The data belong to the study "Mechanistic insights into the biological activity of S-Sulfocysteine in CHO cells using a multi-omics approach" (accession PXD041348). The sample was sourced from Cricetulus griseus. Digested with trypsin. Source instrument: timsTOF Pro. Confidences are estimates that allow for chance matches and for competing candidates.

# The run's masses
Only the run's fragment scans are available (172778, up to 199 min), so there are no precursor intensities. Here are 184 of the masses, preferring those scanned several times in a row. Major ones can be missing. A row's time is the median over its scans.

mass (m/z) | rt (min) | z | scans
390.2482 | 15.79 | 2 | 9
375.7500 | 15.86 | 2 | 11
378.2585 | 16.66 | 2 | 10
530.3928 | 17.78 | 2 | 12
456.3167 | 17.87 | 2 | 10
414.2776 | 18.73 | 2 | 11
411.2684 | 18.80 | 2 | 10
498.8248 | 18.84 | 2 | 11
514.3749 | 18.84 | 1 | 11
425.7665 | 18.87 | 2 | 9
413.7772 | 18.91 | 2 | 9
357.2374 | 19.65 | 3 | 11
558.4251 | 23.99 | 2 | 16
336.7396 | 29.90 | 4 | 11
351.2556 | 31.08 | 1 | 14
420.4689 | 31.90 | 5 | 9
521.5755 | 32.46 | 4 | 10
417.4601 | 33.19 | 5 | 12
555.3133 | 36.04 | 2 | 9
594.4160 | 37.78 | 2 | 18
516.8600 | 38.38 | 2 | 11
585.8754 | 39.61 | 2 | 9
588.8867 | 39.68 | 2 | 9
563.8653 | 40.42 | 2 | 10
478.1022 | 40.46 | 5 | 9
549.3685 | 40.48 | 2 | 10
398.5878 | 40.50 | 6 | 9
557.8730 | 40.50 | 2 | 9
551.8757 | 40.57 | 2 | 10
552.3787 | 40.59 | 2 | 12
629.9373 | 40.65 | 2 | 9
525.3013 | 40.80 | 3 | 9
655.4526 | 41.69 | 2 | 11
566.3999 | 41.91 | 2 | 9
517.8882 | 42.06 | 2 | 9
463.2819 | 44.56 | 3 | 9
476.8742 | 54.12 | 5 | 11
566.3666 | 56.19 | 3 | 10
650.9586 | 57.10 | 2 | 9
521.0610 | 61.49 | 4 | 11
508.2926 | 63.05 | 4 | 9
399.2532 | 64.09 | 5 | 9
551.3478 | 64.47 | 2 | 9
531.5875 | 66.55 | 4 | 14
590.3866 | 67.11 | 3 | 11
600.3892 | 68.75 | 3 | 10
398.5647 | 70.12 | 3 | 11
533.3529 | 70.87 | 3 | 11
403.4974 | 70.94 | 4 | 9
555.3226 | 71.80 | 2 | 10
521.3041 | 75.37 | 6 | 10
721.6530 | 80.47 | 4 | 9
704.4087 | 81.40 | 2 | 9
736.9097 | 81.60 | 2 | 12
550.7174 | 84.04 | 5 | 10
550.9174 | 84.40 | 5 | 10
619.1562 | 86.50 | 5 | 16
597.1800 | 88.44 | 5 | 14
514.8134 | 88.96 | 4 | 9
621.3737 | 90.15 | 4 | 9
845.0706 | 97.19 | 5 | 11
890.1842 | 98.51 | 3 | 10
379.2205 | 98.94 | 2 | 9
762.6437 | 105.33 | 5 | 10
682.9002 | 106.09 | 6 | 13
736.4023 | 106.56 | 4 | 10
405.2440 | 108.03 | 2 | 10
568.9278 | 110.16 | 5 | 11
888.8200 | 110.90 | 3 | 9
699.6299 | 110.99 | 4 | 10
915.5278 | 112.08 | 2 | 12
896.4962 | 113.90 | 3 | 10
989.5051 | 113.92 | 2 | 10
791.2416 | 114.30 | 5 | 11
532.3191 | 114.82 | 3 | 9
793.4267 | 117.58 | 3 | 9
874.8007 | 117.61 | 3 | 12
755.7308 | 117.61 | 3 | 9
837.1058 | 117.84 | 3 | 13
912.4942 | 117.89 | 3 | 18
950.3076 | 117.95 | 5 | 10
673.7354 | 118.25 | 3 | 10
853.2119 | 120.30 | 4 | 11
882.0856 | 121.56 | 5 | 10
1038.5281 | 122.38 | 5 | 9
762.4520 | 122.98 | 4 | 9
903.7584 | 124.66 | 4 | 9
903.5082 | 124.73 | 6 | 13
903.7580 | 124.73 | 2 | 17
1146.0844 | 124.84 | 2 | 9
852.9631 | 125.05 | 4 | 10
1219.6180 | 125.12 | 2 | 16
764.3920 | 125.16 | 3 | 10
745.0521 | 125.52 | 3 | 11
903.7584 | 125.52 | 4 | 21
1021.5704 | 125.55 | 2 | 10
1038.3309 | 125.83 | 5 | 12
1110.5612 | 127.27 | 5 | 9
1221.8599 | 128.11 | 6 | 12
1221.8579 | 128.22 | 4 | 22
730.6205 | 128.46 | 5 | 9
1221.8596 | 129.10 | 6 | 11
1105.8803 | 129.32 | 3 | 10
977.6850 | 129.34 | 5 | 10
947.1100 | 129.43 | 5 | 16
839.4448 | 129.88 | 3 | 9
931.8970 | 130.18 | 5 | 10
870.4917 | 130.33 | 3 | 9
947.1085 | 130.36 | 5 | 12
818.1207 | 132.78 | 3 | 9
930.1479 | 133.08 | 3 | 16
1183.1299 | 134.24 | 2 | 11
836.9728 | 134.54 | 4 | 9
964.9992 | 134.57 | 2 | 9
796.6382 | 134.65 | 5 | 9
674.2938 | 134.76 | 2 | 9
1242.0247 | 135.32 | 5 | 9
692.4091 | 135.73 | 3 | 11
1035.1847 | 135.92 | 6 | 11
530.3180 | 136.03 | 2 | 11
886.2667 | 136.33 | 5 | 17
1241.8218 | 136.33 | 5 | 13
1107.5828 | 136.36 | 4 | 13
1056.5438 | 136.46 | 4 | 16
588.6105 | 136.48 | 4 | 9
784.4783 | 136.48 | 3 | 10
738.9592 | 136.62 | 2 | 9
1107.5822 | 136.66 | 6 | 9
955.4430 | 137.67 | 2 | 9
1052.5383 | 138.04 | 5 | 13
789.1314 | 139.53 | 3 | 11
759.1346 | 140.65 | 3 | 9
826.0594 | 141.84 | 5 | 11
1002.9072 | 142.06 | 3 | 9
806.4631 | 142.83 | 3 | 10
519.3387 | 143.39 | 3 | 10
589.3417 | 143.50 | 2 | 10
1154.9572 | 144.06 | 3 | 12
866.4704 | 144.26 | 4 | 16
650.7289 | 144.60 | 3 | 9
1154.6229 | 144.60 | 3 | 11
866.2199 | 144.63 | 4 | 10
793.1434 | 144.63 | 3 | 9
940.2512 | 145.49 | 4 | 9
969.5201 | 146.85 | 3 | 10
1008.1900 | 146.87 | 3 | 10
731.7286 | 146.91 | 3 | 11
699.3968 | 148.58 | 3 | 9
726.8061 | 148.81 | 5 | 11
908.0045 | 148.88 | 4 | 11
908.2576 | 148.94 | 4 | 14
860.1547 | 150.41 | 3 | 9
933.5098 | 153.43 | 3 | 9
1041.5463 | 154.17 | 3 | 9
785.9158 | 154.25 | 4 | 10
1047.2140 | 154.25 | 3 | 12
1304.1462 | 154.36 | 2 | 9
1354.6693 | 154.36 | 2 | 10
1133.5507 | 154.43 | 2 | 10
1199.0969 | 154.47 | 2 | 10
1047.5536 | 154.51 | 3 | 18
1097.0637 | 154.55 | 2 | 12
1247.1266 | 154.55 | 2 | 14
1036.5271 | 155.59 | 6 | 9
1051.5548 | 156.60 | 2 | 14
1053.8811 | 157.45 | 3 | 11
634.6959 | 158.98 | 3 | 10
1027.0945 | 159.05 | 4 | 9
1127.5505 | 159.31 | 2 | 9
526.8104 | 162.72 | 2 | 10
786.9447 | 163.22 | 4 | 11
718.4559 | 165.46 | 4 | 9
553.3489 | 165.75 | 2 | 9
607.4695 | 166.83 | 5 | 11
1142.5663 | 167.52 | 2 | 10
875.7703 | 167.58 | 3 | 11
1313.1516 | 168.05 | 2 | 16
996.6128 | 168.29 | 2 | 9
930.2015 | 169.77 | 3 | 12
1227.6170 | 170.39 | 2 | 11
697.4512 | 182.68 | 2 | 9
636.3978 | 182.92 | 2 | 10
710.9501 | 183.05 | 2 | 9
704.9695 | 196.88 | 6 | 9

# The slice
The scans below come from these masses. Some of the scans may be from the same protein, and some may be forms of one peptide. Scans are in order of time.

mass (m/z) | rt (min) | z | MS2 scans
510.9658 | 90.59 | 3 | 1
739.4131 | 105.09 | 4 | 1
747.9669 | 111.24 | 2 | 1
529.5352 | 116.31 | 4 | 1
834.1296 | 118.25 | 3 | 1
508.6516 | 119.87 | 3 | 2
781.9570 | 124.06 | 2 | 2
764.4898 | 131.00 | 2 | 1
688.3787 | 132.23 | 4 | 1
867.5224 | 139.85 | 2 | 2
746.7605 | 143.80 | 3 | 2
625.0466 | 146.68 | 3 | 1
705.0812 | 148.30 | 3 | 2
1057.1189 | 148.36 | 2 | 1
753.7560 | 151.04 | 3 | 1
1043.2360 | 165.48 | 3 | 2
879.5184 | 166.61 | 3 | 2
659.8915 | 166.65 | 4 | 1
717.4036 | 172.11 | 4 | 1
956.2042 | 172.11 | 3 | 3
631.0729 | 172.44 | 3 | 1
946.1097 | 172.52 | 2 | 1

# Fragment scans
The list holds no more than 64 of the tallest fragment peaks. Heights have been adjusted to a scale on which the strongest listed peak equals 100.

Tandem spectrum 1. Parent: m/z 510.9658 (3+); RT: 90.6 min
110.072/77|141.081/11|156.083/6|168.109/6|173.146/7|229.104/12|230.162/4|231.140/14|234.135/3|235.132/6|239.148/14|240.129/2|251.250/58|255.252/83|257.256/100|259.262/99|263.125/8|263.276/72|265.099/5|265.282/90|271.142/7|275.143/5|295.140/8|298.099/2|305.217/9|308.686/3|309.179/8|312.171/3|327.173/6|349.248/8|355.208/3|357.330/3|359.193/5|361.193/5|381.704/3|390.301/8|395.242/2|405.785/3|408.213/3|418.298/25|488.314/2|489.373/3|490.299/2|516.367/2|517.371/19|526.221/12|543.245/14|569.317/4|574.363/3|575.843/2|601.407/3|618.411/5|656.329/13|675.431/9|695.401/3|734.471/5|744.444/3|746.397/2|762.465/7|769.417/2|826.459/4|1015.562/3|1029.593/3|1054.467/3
Peak labels:
* 110.07 = immonium H
* 359.19 = internal TGSL
* 390.30 = a_1
* 418.30 = b_1
* 489.37 = a_2
* 517.37 = b_2
* 526.22 = y_4-NH3
* 543.25 = y_4
* 618.41 = b_3
* 656.33 = y_5
* 675.43 = b_4
* 734.47 = a_5
* 744.44 = b_5-H2O
* 762.47 = b_5
* 769.42 = y_6
Likeliest peptide: (+304.21)-LVTGSLLAC(+57.02)HR
Match confidence: confident, 99%

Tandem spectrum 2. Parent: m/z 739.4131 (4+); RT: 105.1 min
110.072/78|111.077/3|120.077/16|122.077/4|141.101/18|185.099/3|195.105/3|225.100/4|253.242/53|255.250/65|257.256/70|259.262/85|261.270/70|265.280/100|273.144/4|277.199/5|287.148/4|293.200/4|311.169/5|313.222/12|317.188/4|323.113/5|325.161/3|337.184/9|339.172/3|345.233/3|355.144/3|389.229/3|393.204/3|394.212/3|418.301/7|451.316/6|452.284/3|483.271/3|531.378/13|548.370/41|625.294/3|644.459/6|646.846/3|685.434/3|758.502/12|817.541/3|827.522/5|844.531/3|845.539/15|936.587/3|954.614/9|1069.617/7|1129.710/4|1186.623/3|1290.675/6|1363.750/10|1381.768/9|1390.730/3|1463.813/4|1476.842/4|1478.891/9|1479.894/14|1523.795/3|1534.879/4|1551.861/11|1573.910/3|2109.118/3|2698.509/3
Peak labels:
* 110.07 = immonium H
* 111.08 = immonium H iso1
* 120.08 = immonium F
* 418.30 = b_1
* 451.32 = y_1
* 531.38 = b_2
* 548.37 = y_2
* 644.46 = b_3
* 685.43 = y_3
* 758.50 = b_4
* 817.54 = a_5
* 827.52 = b_5-H2O
* 845.54 = b_5
* 1069.62 = b_7
* 1186.62 = y_7-NH3
* 1290.68 = y_8
* 1363.75 = b_11-H2O
* 1381.77 = b_11
* 1463.81 = b_12-NH3
* 1534.88 = b_13-NH3
* 1551.86 = b_13
Likeliest peptide: (+304.21)-IILNSHSPAGSVAISQQDFHPK(+304.21)
Match confidence: confident, 99%

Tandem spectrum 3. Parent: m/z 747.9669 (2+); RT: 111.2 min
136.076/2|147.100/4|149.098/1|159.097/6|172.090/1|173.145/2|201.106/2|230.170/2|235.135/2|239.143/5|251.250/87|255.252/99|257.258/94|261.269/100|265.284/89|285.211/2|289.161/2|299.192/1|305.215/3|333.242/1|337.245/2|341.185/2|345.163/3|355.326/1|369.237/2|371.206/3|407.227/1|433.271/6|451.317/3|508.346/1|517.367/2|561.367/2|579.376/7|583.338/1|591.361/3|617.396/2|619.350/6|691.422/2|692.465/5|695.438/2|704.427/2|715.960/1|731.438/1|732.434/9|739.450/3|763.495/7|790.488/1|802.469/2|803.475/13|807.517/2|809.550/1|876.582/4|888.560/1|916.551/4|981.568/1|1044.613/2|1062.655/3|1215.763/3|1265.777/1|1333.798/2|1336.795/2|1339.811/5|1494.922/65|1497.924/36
Peak labels:
* 305.22 = whole tag
* 433.27 = b_1
* 451.32 = y_1
* 561.37 = y_2-H2O
* 579.38 = y_2
* 591.36 = a_2
* 619.35 = b_2
* 692.47 = y_3
* 732.43 = b_3
* 739.45 = precursor-NH3^2
* 763.50 = y_4
* 803.48 = b_4
* 876.58 = y_5
* 888.56 = a_5
* 916.55 = b_5
* 1044.61 = b_6
* 1062.66 = y_6
* 1494.92 = precursor
Likeliest peptide: (+304.21)-QWLAIQK(+304.21)
Match confidence: probable, 90%

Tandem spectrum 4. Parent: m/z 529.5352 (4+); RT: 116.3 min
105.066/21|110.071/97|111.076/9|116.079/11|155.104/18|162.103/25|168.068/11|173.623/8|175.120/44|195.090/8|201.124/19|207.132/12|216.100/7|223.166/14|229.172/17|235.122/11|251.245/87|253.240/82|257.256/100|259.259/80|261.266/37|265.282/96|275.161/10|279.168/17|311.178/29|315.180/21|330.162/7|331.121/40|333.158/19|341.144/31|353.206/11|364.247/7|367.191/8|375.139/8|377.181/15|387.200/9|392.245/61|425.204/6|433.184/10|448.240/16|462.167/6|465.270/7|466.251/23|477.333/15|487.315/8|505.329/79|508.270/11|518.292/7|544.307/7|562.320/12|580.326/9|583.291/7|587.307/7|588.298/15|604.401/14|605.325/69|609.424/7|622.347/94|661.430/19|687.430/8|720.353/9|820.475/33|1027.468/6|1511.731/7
Peak labels:
* 110.07 = immonium H
* 111.08 = y_2^3
* 175.12 = y_1
* 330.16 = internal TDL
* 364.25 = a_1
* 392.25 = b_1
* 448.24 = internal PHGR
* 462.17 = internal SQMD
* 477.33 = a_2
* 487.32 = b_2-H2O
* 505.33 = b_2
* 508.27 = y_4-NH3
* 583.29 = y_10-NH3^2
* 604.40 = b_3
* 605.33 = y_5-NH3
* 622.35 = y_5
* 687.43 = b_4-H2O
* 720.35 = y_6-NH3
* 820.48 = b_5
* 1511.73 = y_13
Likeliest peptide: (+304.21)-SIVTDLVSQMDPHGRR
Match confidence: probable, 90%

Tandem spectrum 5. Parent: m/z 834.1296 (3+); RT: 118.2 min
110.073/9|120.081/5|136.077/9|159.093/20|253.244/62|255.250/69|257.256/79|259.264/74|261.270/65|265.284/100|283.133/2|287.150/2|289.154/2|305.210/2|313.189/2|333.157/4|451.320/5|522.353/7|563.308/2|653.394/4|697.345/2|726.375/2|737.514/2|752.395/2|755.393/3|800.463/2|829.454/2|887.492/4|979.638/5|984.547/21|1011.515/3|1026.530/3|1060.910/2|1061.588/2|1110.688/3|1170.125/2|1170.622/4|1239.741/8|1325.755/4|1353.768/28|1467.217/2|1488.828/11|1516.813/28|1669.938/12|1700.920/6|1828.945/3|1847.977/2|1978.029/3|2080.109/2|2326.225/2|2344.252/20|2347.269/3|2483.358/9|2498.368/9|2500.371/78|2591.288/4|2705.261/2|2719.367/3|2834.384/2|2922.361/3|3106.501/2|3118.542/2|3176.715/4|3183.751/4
Peak labels:
* 120.08 = immonium F
* 136.08 = immonium Y
* 451.32 = y_1
* 522.35 = y_2
* 653.39 = y_3
* 737.51 = b_1
* 800.46 = y_4
* 887.49 = y_5
* 979.64 = b_3
* 984.55 = y_6
* 1110.69 = b_4
* 1239.74 = b_5
* 1353.77 = b_6
* 1488.83 = a_7
* 1516.81 = b_7
* 1700.92 = b_9
* 1847.98 = b_10
* 2500.37 = precursor
Likeliest peptide: (+304.21)-K(+304.21)LEMENYPSFMAK(+304.21)
Match confidence: confident, 99%

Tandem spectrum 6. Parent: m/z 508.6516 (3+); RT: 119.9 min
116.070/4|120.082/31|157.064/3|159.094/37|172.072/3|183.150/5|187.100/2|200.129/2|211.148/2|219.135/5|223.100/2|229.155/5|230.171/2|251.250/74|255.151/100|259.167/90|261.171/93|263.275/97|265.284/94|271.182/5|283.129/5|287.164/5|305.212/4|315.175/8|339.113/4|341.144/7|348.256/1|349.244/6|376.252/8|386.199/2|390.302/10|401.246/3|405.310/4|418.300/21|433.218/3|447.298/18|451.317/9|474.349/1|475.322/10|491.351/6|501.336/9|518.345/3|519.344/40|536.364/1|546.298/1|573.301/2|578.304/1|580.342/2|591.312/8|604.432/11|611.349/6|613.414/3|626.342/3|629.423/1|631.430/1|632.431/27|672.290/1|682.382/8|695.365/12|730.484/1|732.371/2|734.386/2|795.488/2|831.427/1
Peak labels:
* 305.21 = whole tag
* 390.30 = a_1
* 418.30 = b_1
* 451.32 = y_1
* 491.35 = a_2
* 501.34 = b_2-H2O
* 519.34 = b_2
* 604.43 = a_3
* 611.35 = y_2
* 632.43 = b_3
* 682.38 = y_3
Likeliest peptide: (+304.21)-ITIPLAC(+57.02)K(+304.21)
Match confidence: confident, 99%

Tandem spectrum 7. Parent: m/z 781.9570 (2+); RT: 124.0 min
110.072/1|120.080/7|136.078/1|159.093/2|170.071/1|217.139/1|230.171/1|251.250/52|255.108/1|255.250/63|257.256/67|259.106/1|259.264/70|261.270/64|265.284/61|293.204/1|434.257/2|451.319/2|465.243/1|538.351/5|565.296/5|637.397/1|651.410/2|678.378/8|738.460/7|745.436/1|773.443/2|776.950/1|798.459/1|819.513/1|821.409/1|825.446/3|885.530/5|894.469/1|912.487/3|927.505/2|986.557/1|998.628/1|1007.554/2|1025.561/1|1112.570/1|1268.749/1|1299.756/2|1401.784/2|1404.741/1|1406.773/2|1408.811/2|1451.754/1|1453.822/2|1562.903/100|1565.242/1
Peak labels:
* 120.08 = immonium F
* 434.26 = b_1
* 451.32 = y_1
* 538.35 = y_2
* 565.30 = b_2
* 678.38 = b_3
* 738.46 = y_4
* 773.44 = precursor-NH3^2
* 825.45 = b_4
* 885.53 = y_5
* 894.47 = b_5-H2O
* 912.49 = b_5
* 998.63 = y_6
* 1007.55 = b_6-H2O
* 1025.56 = b_6
* 1562.90 = precursor
Likeliest peptide: (+304.21)-EMIFSISK(+304.21)
Match confidence: probable, 90%

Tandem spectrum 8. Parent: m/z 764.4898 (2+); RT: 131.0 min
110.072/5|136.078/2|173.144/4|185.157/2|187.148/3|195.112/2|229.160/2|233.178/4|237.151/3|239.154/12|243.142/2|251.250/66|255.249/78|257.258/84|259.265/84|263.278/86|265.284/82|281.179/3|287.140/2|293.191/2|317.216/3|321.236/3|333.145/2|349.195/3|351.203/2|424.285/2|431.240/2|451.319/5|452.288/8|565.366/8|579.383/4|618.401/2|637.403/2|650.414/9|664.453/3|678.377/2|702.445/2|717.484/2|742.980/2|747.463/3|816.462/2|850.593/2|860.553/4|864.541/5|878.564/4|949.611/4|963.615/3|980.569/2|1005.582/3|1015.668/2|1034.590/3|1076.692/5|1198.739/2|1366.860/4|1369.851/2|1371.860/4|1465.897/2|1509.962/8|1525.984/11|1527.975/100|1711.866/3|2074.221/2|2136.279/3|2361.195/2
Peak labels:
* 424.29 = a_1
* 451.32 = y_1
* 452.29 = b_1
* 565.37 = b_2
* 579.38 = y_2
* 650.41 = y_3
* 747.46 = b_4-H2O
* 860.55 = b_5-H2O
* 864.54 = y_5
* 878.56 = b_5
* 949.61 = b_6
* 963.62 = y_6
* 1076.69 = y_7
* 1527.98 = precursor
Likeliest peptide: (+304.21)-FLVTLAQK(+304.21)
Match confidence: probable, 90%

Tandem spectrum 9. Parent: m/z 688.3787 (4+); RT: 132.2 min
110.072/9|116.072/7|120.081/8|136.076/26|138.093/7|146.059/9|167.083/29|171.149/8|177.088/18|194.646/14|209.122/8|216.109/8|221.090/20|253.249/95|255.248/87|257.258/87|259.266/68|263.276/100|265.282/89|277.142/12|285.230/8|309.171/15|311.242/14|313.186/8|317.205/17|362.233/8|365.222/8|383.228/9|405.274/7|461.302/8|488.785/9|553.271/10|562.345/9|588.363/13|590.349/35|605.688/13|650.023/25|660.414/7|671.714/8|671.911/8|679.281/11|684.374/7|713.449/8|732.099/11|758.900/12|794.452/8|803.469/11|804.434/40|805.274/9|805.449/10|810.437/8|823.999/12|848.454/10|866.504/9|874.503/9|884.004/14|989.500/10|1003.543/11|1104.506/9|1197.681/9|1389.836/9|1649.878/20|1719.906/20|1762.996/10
Peak labels:
* 110.07 = immonium H
* 136.08 = immonium Y
* 362.23 = b_1
* 461.30 = b_2
* 562.35 = a_3
* 590.35 = b_3
* 804.43 = b_5
* 824.00 = b_10^2
* 989.50 = y_7
* 1104.51 = y_8
* 1649.88 = y_10
* 1763.00 = y_11
Likeliest peptide: (+304.21)-GVEVDPSLIK(+304.21)DTWHQVYR
Match confidence: probable, 90%

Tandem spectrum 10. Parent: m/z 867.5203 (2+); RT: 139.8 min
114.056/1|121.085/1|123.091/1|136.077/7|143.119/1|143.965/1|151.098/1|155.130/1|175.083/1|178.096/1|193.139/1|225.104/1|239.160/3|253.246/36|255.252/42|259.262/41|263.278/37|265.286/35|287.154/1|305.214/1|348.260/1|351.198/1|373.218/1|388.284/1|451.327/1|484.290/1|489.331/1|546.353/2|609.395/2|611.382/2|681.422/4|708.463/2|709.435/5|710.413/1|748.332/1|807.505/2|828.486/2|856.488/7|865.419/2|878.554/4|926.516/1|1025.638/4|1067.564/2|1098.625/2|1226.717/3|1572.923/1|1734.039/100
Peak labels:
* 136.08 = immonium Y
* 305.21 = whole tag
* 348.26 = a_1
* 451.33 = y_1
* 489.33 = b_2
* 546.35 = b_3
* 609.40 = y_3
* 708.46 = y_4
* 709.44 = b_4
* 856.49 = b_5
* 878.55 = y_6
* 1025.64 = y_7
* 1226.72 = b_9
Likeliest peptide: (+304.21)-ALGYFAVVTGK(+304.21)
Match confidence: probable, 90%

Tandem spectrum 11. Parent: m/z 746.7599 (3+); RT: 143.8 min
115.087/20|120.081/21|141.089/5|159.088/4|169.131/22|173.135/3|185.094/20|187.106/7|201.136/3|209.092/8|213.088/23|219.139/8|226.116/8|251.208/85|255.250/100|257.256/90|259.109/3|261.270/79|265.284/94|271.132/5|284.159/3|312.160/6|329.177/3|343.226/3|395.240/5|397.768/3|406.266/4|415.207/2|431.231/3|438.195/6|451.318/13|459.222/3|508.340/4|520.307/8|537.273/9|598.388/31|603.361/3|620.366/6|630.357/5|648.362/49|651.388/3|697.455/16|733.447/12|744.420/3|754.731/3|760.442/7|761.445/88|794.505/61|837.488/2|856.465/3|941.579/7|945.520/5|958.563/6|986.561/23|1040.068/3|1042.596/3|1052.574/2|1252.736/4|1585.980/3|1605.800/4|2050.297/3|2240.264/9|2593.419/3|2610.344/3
Peak labels:
* 120.08 = immonium F
* 406.27 = b_1
* 438.20 = internal PQPD
* 451.32 = y_1
* 459.22 = internal PDVF
* 520.31 = b_2
* 598.39 = y_2
* 620.37 = a_3
* 630.36 = b_3-H2O
* 648.36 = b_3
* 697.46 = y_3
* 733.45 = a_4
* 744.42 = b_4-NH3
* 761.45 = b_4
* 794.51 = y_4
* 941.58 = y_5
* 958.56 = a_6
* 986.56 = b_6
* 1252.74 = y_8
Likeliest peptide: (+304.21)-TNQLPQPDVFPVFK(+304.21)
Match confidence: confident, 99%

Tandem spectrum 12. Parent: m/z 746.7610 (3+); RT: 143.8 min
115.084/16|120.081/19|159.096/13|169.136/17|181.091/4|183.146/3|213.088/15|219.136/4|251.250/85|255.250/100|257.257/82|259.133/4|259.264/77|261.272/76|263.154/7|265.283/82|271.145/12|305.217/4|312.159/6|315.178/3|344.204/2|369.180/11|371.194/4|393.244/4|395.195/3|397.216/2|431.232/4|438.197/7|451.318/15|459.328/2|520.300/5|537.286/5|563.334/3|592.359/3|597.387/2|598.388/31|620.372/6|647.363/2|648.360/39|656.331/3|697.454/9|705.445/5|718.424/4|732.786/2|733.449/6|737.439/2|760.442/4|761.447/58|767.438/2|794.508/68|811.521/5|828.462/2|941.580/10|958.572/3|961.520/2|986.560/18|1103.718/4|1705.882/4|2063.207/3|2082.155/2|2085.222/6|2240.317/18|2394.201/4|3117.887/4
Same precursor as scan 11 and at about the same time. Recurring here: that scan's b_3, b_4, b_6, y_1, y_2, y_3, y_4 and y_5.
Peak labels:
* 120.08 = immonium F
* 438.20 = internal PQPD
* 451.32 = y_1
* 520.30 = b_2
* 598.39 = y_2
* 620.37 = a_3
* 648.36 = b_3
* 697.45 = y_3
* 733.45 = a_4
* 761.45 = b_4
* 794.51 = y_4
* 941.58 = y_5
* 986.56 = b_6
Likeliest peptide: (+304.21)-TNQLPQPDVFPVFK(+304.21)
Match confidence: confident, 99%

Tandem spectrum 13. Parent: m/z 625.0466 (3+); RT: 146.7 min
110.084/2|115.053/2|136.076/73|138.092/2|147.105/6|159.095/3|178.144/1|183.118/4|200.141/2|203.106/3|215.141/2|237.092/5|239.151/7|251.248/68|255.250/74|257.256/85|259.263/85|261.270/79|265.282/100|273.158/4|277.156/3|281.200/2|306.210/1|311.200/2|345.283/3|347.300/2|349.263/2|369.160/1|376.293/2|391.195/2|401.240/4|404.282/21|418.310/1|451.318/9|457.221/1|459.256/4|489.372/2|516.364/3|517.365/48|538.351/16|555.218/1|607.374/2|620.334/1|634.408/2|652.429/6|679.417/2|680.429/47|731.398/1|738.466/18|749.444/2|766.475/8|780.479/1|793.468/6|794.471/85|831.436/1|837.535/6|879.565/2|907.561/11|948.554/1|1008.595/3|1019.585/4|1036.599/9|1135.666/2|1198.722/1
Peak labels:
* 136.08 = immonium Y
* 391.20 = internal LYN
* 404.28 = b_1
* 451.32 = y_1
* 489.37 = a_2
* 517.37 = b_2
* 538.35 = y_2
* 607.37 = y_3-H2O
* 652.43 = a_3
* 680.43 = b_3
* 738.47 = y_4
* 766.48 = a_4
* 794.47 = b_4
* 837.54 = y_5
* 879.57 = a_5
* 907.56 = b_5
* 1036.60 = b_6
* 1135.67 = b_7
Likeliest peptide: (+304.21)-VLYNLEVLSSK(+304.21)
Match confidence: confident, 99%

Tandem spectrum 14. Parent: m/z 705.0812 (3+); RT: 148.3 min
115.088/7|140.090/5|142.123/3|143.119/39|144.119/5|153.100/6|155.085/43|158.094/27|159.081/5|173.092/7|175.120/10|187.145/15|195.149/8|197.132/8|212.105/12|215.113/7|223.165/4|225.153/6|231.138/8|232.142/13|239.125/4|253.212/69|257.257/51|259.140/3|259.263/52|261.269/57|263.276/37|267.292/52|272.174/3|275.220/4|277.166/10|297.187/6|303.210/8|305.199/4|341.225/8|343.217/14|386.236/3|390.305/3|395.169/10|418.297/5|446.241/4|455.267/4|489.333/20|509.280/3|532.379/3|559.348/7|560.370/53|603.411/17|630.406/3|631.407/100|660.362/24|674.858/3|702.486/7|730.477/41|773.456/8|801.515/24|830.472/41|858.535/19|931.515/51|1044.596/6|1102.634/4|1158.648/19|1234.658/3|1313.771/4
Peak labels:
* 158.09 = y_1-NH3
* 175.12 = y_1
* 215.11 = y_2-NH3
* 232.14 = y_2
* 390.31 = a_1
* 418.30 = b_1
* 446.24 = y_4
* 489.33 = b_2
* 532.38 = a_3
* 560.37 = b_3
* 603.41 = a_4
* 631.41 = b_4
* 660.36 = y_6
* 702.49 = a_5
* 730.48 = b_5
* 773.46 = y_7
* 801.52 = b_6
* 830.47 = y_8
* 858.54 = b_7
* 931.52 = y_9
* 1044.60 = y_10
* 1158.65 = y_12
Likeliest peptide: (+304.21)-LAAAVAGPGGLTGLTLVDGR
Match confidence: confident, 99%

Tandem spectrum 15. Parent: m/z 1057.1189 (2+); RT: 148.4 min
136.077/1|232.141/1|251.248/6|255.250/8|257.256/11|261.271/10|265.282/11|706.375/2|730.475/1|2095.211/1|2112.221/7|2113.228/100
Peak labels:
* 232.14 = y_2
* 730.48 = b_5
* 2113.23 = precursor
Likeliest peptide: (+304.21)-LAAAVAGPGGLTGLTLVDGR
Match confidence: possible, 60%

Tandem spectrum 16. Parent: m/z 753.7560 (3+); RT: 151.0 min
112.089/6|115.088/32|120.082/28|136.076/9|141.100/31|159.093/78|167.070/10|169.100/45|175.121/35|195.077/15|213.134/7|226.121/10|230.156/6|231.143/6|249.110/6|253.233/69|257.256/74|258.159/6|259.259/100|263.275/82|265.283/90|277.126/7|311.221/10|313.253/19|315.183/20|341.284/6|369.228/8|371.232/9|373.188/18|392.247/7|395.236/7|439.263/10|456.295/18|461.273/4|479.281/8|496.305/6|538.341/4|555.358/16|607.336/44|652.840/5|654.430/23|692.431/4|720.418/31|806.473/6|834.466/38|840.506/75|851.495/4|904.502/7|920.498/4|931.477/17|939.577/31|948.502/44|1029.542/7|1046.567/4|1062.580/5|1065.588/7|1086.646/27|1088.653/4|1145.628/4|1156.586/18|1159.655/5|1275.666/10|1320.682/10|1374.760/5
Peak labels:
* 120.08 = immonium F
* 159.09 = immonium W
* 175.12 = y_1
* 373.19 = internal PQF
* 392.25 = b_1
* 439.26 = y_4-NH3
* 456.30 = y_4
* 461.27 = b_2-H2O
* 479.28 = b_2
* 538.34 = y_5-NH3
* 555.36 = y_5
* 607.34 = b_3
* 654.43 = y_6
* 692.43 = a_4
* 720.42 = b_4
* 806.47 = a_5
* 834.47 = b_5
* 840.51 = y_7
* 931.48 = b_6-NH3
* 939.58 = y_8
* 948.50 = b_6
* 1086.65 = y_9
* 1156.59 = b_8-NH3
* 1320.68 = b_9
Likeliest peptide: (+304.21)-SSQLNNPQFVWVVPALR
Match confidence: confident, 99%

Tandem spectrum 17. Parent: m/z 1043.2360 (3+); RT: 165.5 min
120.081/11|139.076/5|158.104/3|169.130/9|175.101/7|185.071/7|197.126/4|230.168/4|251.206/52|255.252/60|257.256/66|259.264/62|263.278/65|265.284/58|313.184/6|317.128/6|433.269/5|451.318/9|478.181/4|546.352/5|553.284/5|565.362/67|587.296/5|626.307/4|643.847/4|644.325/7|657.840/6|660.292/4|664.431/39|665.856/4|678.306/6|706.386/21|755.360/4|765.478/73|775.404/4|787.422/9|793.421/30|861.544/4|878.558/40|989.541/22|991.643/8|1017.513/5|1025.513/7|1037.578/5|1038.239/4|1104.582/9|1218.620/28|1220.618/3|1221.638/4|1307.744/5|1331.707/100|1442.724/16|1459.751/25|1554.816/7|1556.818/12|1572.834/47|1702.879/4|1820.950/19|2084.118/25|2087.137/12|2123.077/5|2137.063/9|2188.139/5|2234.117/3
Peak labels:
* 120.08 = immonium F
* 197.13 = internal PV
* 433.27 = b_1
* 451.32 = y_1
* 546.35 = b_2
* 565.36 = y_2
* 664.43 = y_3
* 706.39 = b_3
* 765.48 = y_4
* 775.40 = b_4-H2O
* 793.42 = b_4
* 861.54 = y_5-NH3
* 878.56 = y_5
* 989.54 = b_6
* 991.64 = y_6
* 1104.58 = b_7
* 1218.62 = b_8
* 1307.74 = y_9
* 1331.71 = b_9
* 1442.72 = b_10-NH3
* 1459.75 = b_10
* 1554.82 = b_11-H2O
* 1572.83 = b_11
* 1702.88 = b_12-NH3
* 1820.95 = b_13
* 2137.06 = b_16
Likeliest peptide: (+304.21)-QLC(+57.02)SPVDNIQIFTNDSLLTVNK(+304.21)
Match confidence: confident, 99%

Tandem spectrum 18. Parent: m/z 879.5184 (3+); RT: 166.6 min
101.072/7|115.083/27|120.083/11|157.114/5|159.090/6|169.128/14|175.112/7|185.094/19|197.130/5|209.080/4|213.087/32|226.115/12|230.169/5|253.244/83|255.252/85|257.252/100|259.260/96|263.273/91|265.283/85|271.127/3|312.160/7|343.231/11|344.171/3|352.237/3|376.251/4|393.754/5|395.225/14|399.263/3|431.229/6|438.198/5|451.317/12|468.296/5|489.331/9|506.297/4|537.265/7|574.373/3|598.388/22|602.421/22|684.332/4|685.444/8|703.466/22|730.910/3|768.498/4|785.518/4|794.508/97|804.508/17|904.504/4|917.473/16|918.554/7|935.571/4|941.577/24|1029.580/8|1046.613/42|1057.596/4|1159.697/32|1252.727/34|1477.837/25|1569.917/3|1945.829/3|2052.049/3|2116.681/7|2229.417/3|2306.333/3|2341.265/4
Against scan 12, this peptide measures about 398.27 Da heavier. Recurring here: scan 12's y_1, y_2, y_4 and y_5. Shifted by that mass: that scan's b_2 to 918.55 (b_6 here), b_3 to 1046.61 (b_7 here), b_4 to 1159.70 (b_8 here).
Peak labels:
* 101.07 = immonium Q
* 120.08 = immonium F
* 376.25 = b_1
* 438.20 = internal PQPD
* 451.32 = y_1
* 489.33 = b_2
* 537.27 = internal PQPDV
* 598.39 = y_2
* 602.42 = b_3
* 684.33 = internal PQPDVF
* 703.47 = b_4
* 730.91 = y_10-NH3^2
* 794.51 = y_4
* 804.51 = b_5
* 918.55 = b_6
* 941.58 = y_5
* 1029.58 = b_7-NH3
* 1046.61 = b_7
* 1159.70 = b_8
* 1252.73 = y_8
* 1477.84 = y_10
Likeliest peptide: (+304.21)-ALLTTNQLPQPDVFPVFK(+304.21)
Match confidence: confident, 99%

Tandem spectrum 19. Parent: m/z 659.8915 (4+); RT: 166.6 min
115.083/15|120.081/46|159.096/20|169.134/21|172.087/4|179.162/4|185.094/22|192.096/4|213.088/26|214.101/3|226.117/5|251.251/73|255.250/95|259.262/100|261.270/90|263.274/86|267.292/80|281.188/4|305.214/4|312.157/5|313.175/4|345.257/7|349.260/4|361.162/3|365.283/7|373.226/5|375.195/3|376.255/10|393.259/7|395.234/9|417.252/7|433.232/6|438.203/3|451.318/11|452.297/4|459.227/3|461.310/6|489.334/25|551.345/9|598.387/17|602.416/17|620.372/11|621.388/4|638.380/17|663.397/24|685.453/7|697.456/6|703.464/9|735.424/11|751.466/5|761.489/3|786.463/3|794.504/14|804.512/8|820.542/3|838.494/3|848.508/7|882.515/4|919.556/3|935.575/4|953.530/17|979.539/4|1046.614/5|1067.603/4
The same neutral mass as scan 18, at another charge and at about the same time. Shared peaks include scan 18's b_2, b_3, b_4, b_5, b_7, y_1, y_2 and y_4.
Peak labels:
* 120.08 = immonium F
* 305.21 = whole tag
* 451.32 = y_1
* 489.33 = b_2
* 598.39 = y_2
* 602.42 = b_3
* 685.45 = b_4-H2O
* 697.46 = y_3
* 703.46 = b_4
* 794.50 = y_4
* 804.51 = b_5
* 1046.61 = b_7
Likeliest peptide: (+304.21)-ALLTTNQLPQPDVFPVFK(+304.21)
Match confidence: confident, 99%

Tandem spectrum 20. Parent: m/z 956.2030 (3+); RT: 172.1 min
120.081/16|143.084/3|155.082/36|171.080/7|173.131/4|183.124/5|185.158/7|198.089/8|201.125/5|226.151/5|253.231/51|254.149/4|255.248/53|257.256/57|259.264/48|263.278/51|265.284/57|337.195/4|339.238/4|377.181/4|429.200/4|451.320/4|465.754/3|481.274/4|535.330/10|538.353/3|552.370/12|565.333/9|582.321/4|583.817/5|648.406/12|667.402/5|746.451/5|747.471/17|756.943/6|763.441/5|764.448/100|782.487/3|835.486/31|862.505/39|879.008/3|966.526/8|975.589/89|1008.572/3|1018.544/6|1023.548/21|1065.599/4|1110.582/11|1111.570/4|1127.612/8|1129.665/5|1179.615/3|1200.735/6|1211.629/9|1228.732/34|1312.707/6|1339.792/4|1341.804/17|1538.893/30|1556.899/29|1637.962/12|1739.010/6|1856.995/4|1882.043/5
Peak labels:
* 155.08 = internal PG
* 201.13 = internal TV
* 254.15 = internal PGV
* 451.32 = y_1
* 481.27 = internal PGVIN
* 535.33 = b_2
* 552.37 = y_2
* 648.41 = b_3
* 667.40 = y_3
* 747.47 = b_4
* 764.45 = y_4
* 835.49 = y_5
* 862.51 = b_5
* 966.53 = y_6
* 975.59 = b_6
* 1023.55 = y_7
* 1110.58 = y_8
* 1129.67 = b_8
* 1200.74 = a_9
* 1211.63 = y_9
* 1228.73 = b_9
* 1341.80 = b_10
* 1538.89 = b_12-H2O
* 1556.90 = b_12
* 1637.96 = b_13-H2O
* 1739.01 = b_14-H2O
Likeliest peptide: (+304.21)-MVLVDLPGVINTVTSGMAPDTK(+304.21)
Match confidence: confident, 99%
Likely also present: (+304.21)-AVANETGAFFFLINGPEIMSK(+304.21) [z=3] - y_2 538.35, y_6 1008.57, b_8 1018.54, y_7 1065.60, b_15 1857.00

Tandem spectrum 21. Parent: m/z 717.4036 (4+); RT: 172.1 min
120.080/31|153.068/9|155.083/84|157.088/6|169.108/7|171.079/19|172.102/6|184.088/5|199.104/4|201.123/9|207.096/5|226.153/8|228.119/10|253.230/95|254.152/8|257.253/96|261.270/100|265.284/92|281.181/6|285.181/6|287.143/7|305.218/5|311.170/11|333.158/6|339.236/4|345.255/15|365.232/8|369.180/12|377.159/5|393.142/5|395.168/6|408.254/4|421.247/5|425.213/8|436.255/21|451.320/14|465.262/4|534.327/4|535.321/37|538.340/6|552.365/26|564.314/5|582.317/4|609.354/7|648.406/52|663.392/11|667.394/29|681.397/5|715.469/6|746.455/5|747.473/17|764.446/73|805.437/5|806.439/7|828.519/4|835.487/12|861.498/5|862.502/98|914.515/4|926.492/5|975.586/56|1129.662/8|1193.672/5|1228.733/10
Same neutral mass as scan 20, in a different charge state and at about the same time. Recurring here: that scan's b_6, b_8, b_9, y_1, y_2, y_3, y_4 and y_5.
Peak labels:
* 254.15 = internal PGV
* 436.26 = b_1
* 451.32 = y_1
* 535.32 = b_2
* 552.37 = y_2
* 648.41 = b_3
* 667.39 = y_3
* 747.47 = b_4
* 764.45 = y_4
* 835.49 = y_5
* 862.50 = b_5
* 975.59 = b_6
* 1129.66 = b_8
* 1228.73 = b_9
Likeliest peptide: (+304.21)-MVLVDLPGVINTVTSGMAPDTK(+304.21)
Match confidence: confident, 99%

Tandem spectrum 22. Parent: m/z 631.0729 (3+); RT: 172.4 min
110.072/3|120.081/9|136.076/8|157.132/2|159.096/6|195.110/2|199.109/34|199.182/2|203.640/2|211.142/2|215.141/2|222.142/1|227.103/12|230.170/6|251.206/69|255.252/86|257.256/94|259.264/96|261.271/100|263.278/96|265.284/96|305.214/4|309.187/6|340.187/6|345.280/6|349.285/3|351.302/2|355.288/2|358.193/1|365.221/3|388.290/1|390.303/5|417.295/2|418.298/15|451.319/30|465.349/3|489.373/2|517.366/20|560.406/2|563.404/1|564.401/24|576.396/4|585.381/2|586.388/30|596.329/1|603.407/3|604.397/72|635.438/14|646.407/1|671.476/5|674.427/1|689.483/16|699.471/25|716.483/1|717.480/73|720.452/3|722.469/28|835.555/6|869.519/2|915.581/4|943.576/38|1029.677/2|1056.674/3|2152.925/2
Peak labels:
* 305.21 = whole tag
* 340.19 = internal IPE
* 390.30 = a_1
* 418.30 = b_1
* 451.32 = y_1
* 489.37 = a_2
* 517.37 = b_2
* 564.40 = y_2
* 576.40 = a_3
* 586.39 = b_3-H2O
* 604.40 = b_3
* 635.44 = y_3
* 689.48 = a_4
* 699.47 = b_4-H2O
* 717.48 = b_4
* 722.47 = y_4
* 835.56 = y_5
* 915.58 = a_6
* 943.58 = b_6
Likeliest peptide: (+304.21)-LVSIPELLSAIK(+304.21)
Match confidence: confident, 99%

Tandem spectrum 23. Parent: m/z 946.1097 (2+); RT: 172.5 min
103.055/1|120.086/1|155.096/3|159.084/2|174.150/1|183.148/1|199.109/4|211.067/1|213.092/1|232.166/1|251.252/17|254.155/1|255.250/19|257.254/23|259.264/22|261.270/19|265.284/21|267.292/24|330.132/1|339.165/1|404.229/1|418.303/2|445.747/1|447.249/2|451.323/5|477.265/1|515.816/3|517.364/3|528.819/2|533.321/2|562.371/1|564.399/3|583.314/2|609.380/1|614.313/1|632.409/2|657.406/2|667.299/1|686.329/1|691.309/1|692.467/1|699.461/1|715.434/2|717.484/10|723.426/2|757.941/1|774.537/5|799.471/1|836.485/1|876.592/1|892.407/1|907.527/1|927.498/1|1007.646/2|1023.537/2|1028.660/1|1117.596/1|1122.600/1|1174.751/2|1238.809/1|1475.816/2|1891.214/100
Same neutral mass as scan 22, in a different charge state and at about the same time. Shared peaks include that scan's b_1, b_2, b_4, y_1 and y_2.
Peak labels:
* 418.30 = b_1
* 451.32 = y_1
* 517.36 = b_2
* 564.40 = y_2
* 699.46 = b_4-H2O
* 717.48 = b_4
* 1174.75 = y_8
* 1891.21 = precursor
Likeliest peptide: (+304.21)-LVSIPELLSAIK(+304.21)
Match confidence: probable, 90%

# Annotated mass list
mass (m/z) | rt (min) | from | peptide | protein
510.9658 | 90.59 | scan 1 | (+304.21)-LVTGSLLAC(+57.02)HR | Usp24
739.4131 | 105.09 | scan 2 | (+304.21)-IILNSHSPAGSVAISQQDFHPK(+304.21) | Usp24
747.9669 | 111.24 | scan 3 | (+304.21)-QWLAIQK(+304.21) | Aatf
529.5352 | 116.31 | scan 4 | (+304.21)-SIVTDLVSQMDPHGRR | Opa1
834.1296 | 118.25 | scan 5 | (+304.21)-K(+304.21)LEMENYPSFMAK(+304.21) | Aatf
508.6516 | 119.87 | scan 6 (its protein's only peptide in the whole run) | (+304.21)-ITIPLAC(+57.02)K(+304.21) | Sgpp1 (rests on one peptide)
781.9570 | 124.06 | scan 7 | (+304.21)-EMIFSISK(+304.21) | Opa1
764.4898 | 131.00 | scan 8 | (+304.21)-FLVTLAQK(+304.21) | Usp24
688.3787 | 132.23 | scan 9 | (+304.21)-GVEVDPSLIK(+304.21)DTWHQVYR | Opa1
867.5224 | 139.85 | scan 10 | (+304.21)-ALGYFAVVTGK(+304.21) | Opa1
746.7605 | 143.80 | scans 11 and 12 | (+304.21)-TNQLPQPDVFPVFK(+304.21) | Aatf
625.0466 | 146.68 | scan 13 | (+304.21)-VLYNLEVLSSK(+304.21) | Usp24
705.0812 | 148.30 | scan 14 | (+304.21)-LAAAVAGPGGLTGLTLVDGR | Usp24
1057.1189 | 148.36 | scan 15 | (+304.21)-LAAAVAGPGGLTGLTLVDGR (uncertain) | Usp24, if the peptide is right
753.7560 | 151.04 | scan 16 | (+304.21)-SSQLNNPQFVWVVPALR | Usp24
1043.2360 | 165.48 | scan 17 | (+304.21)-QLC(+57.02)SPVDNIQIFTNDSLLTVNK(+304.21) | Usp24
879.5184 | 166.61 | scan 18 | (+304.21)-ALLTTNQLPQPDVFPVFK(+304.21) | Aatf
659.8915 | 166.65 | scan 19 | (+304.21)-ALLTTNQLPQPDVFPVFK(+304.21) | Aatf
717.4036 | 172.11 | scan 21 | (+304.21)-MVLVDLPGVINTVTSGMAPDTK(+304.21) | Opa1
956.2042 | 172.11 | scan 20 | (+304.21)-MVLVDLPGVINTVTSGMAPDTK(+304.21) | Opa1
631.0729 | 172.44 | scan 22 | (+304.21)-LVSIPELLSAIK(+304.21) | Usp24
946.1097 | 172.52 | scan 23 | (+304.21)-LVSIPELLSAIK(+304.21) | Usp24

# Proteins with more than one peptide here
- Scans 1, 2, 8, 13, 14, 16, 17, 22 and 23: 8 peptides of Ubiquitin carboxyl-terminal hydrolase 24 (Usp24, A0A9J7GRV1). These scans cover residues 355-366, 618-634, 668-698, 990-1011, 1171-1181, 1614-1635 and 2510-2517 of its 2628 residues. Scan 15 may belong here too.
- Scans 3, 5, 11, 12, 18 and 19: 4 peptides of Apoptosis antagonizing transcription factor (Aatf, A0A8C2LHT3). These scans cover residues 255-272, 349-361 and 497-503 of its 567 residues.
- Scans 4, 7, 9, 10, 20 and 21: 5 peptides of Dynamin-like GTPase OPA1, mitochondrial (Opa1, A0A9J7FY79). These scans cover residues 525-554, 577-592, 626-636 and 956-973 of its 1091 residues.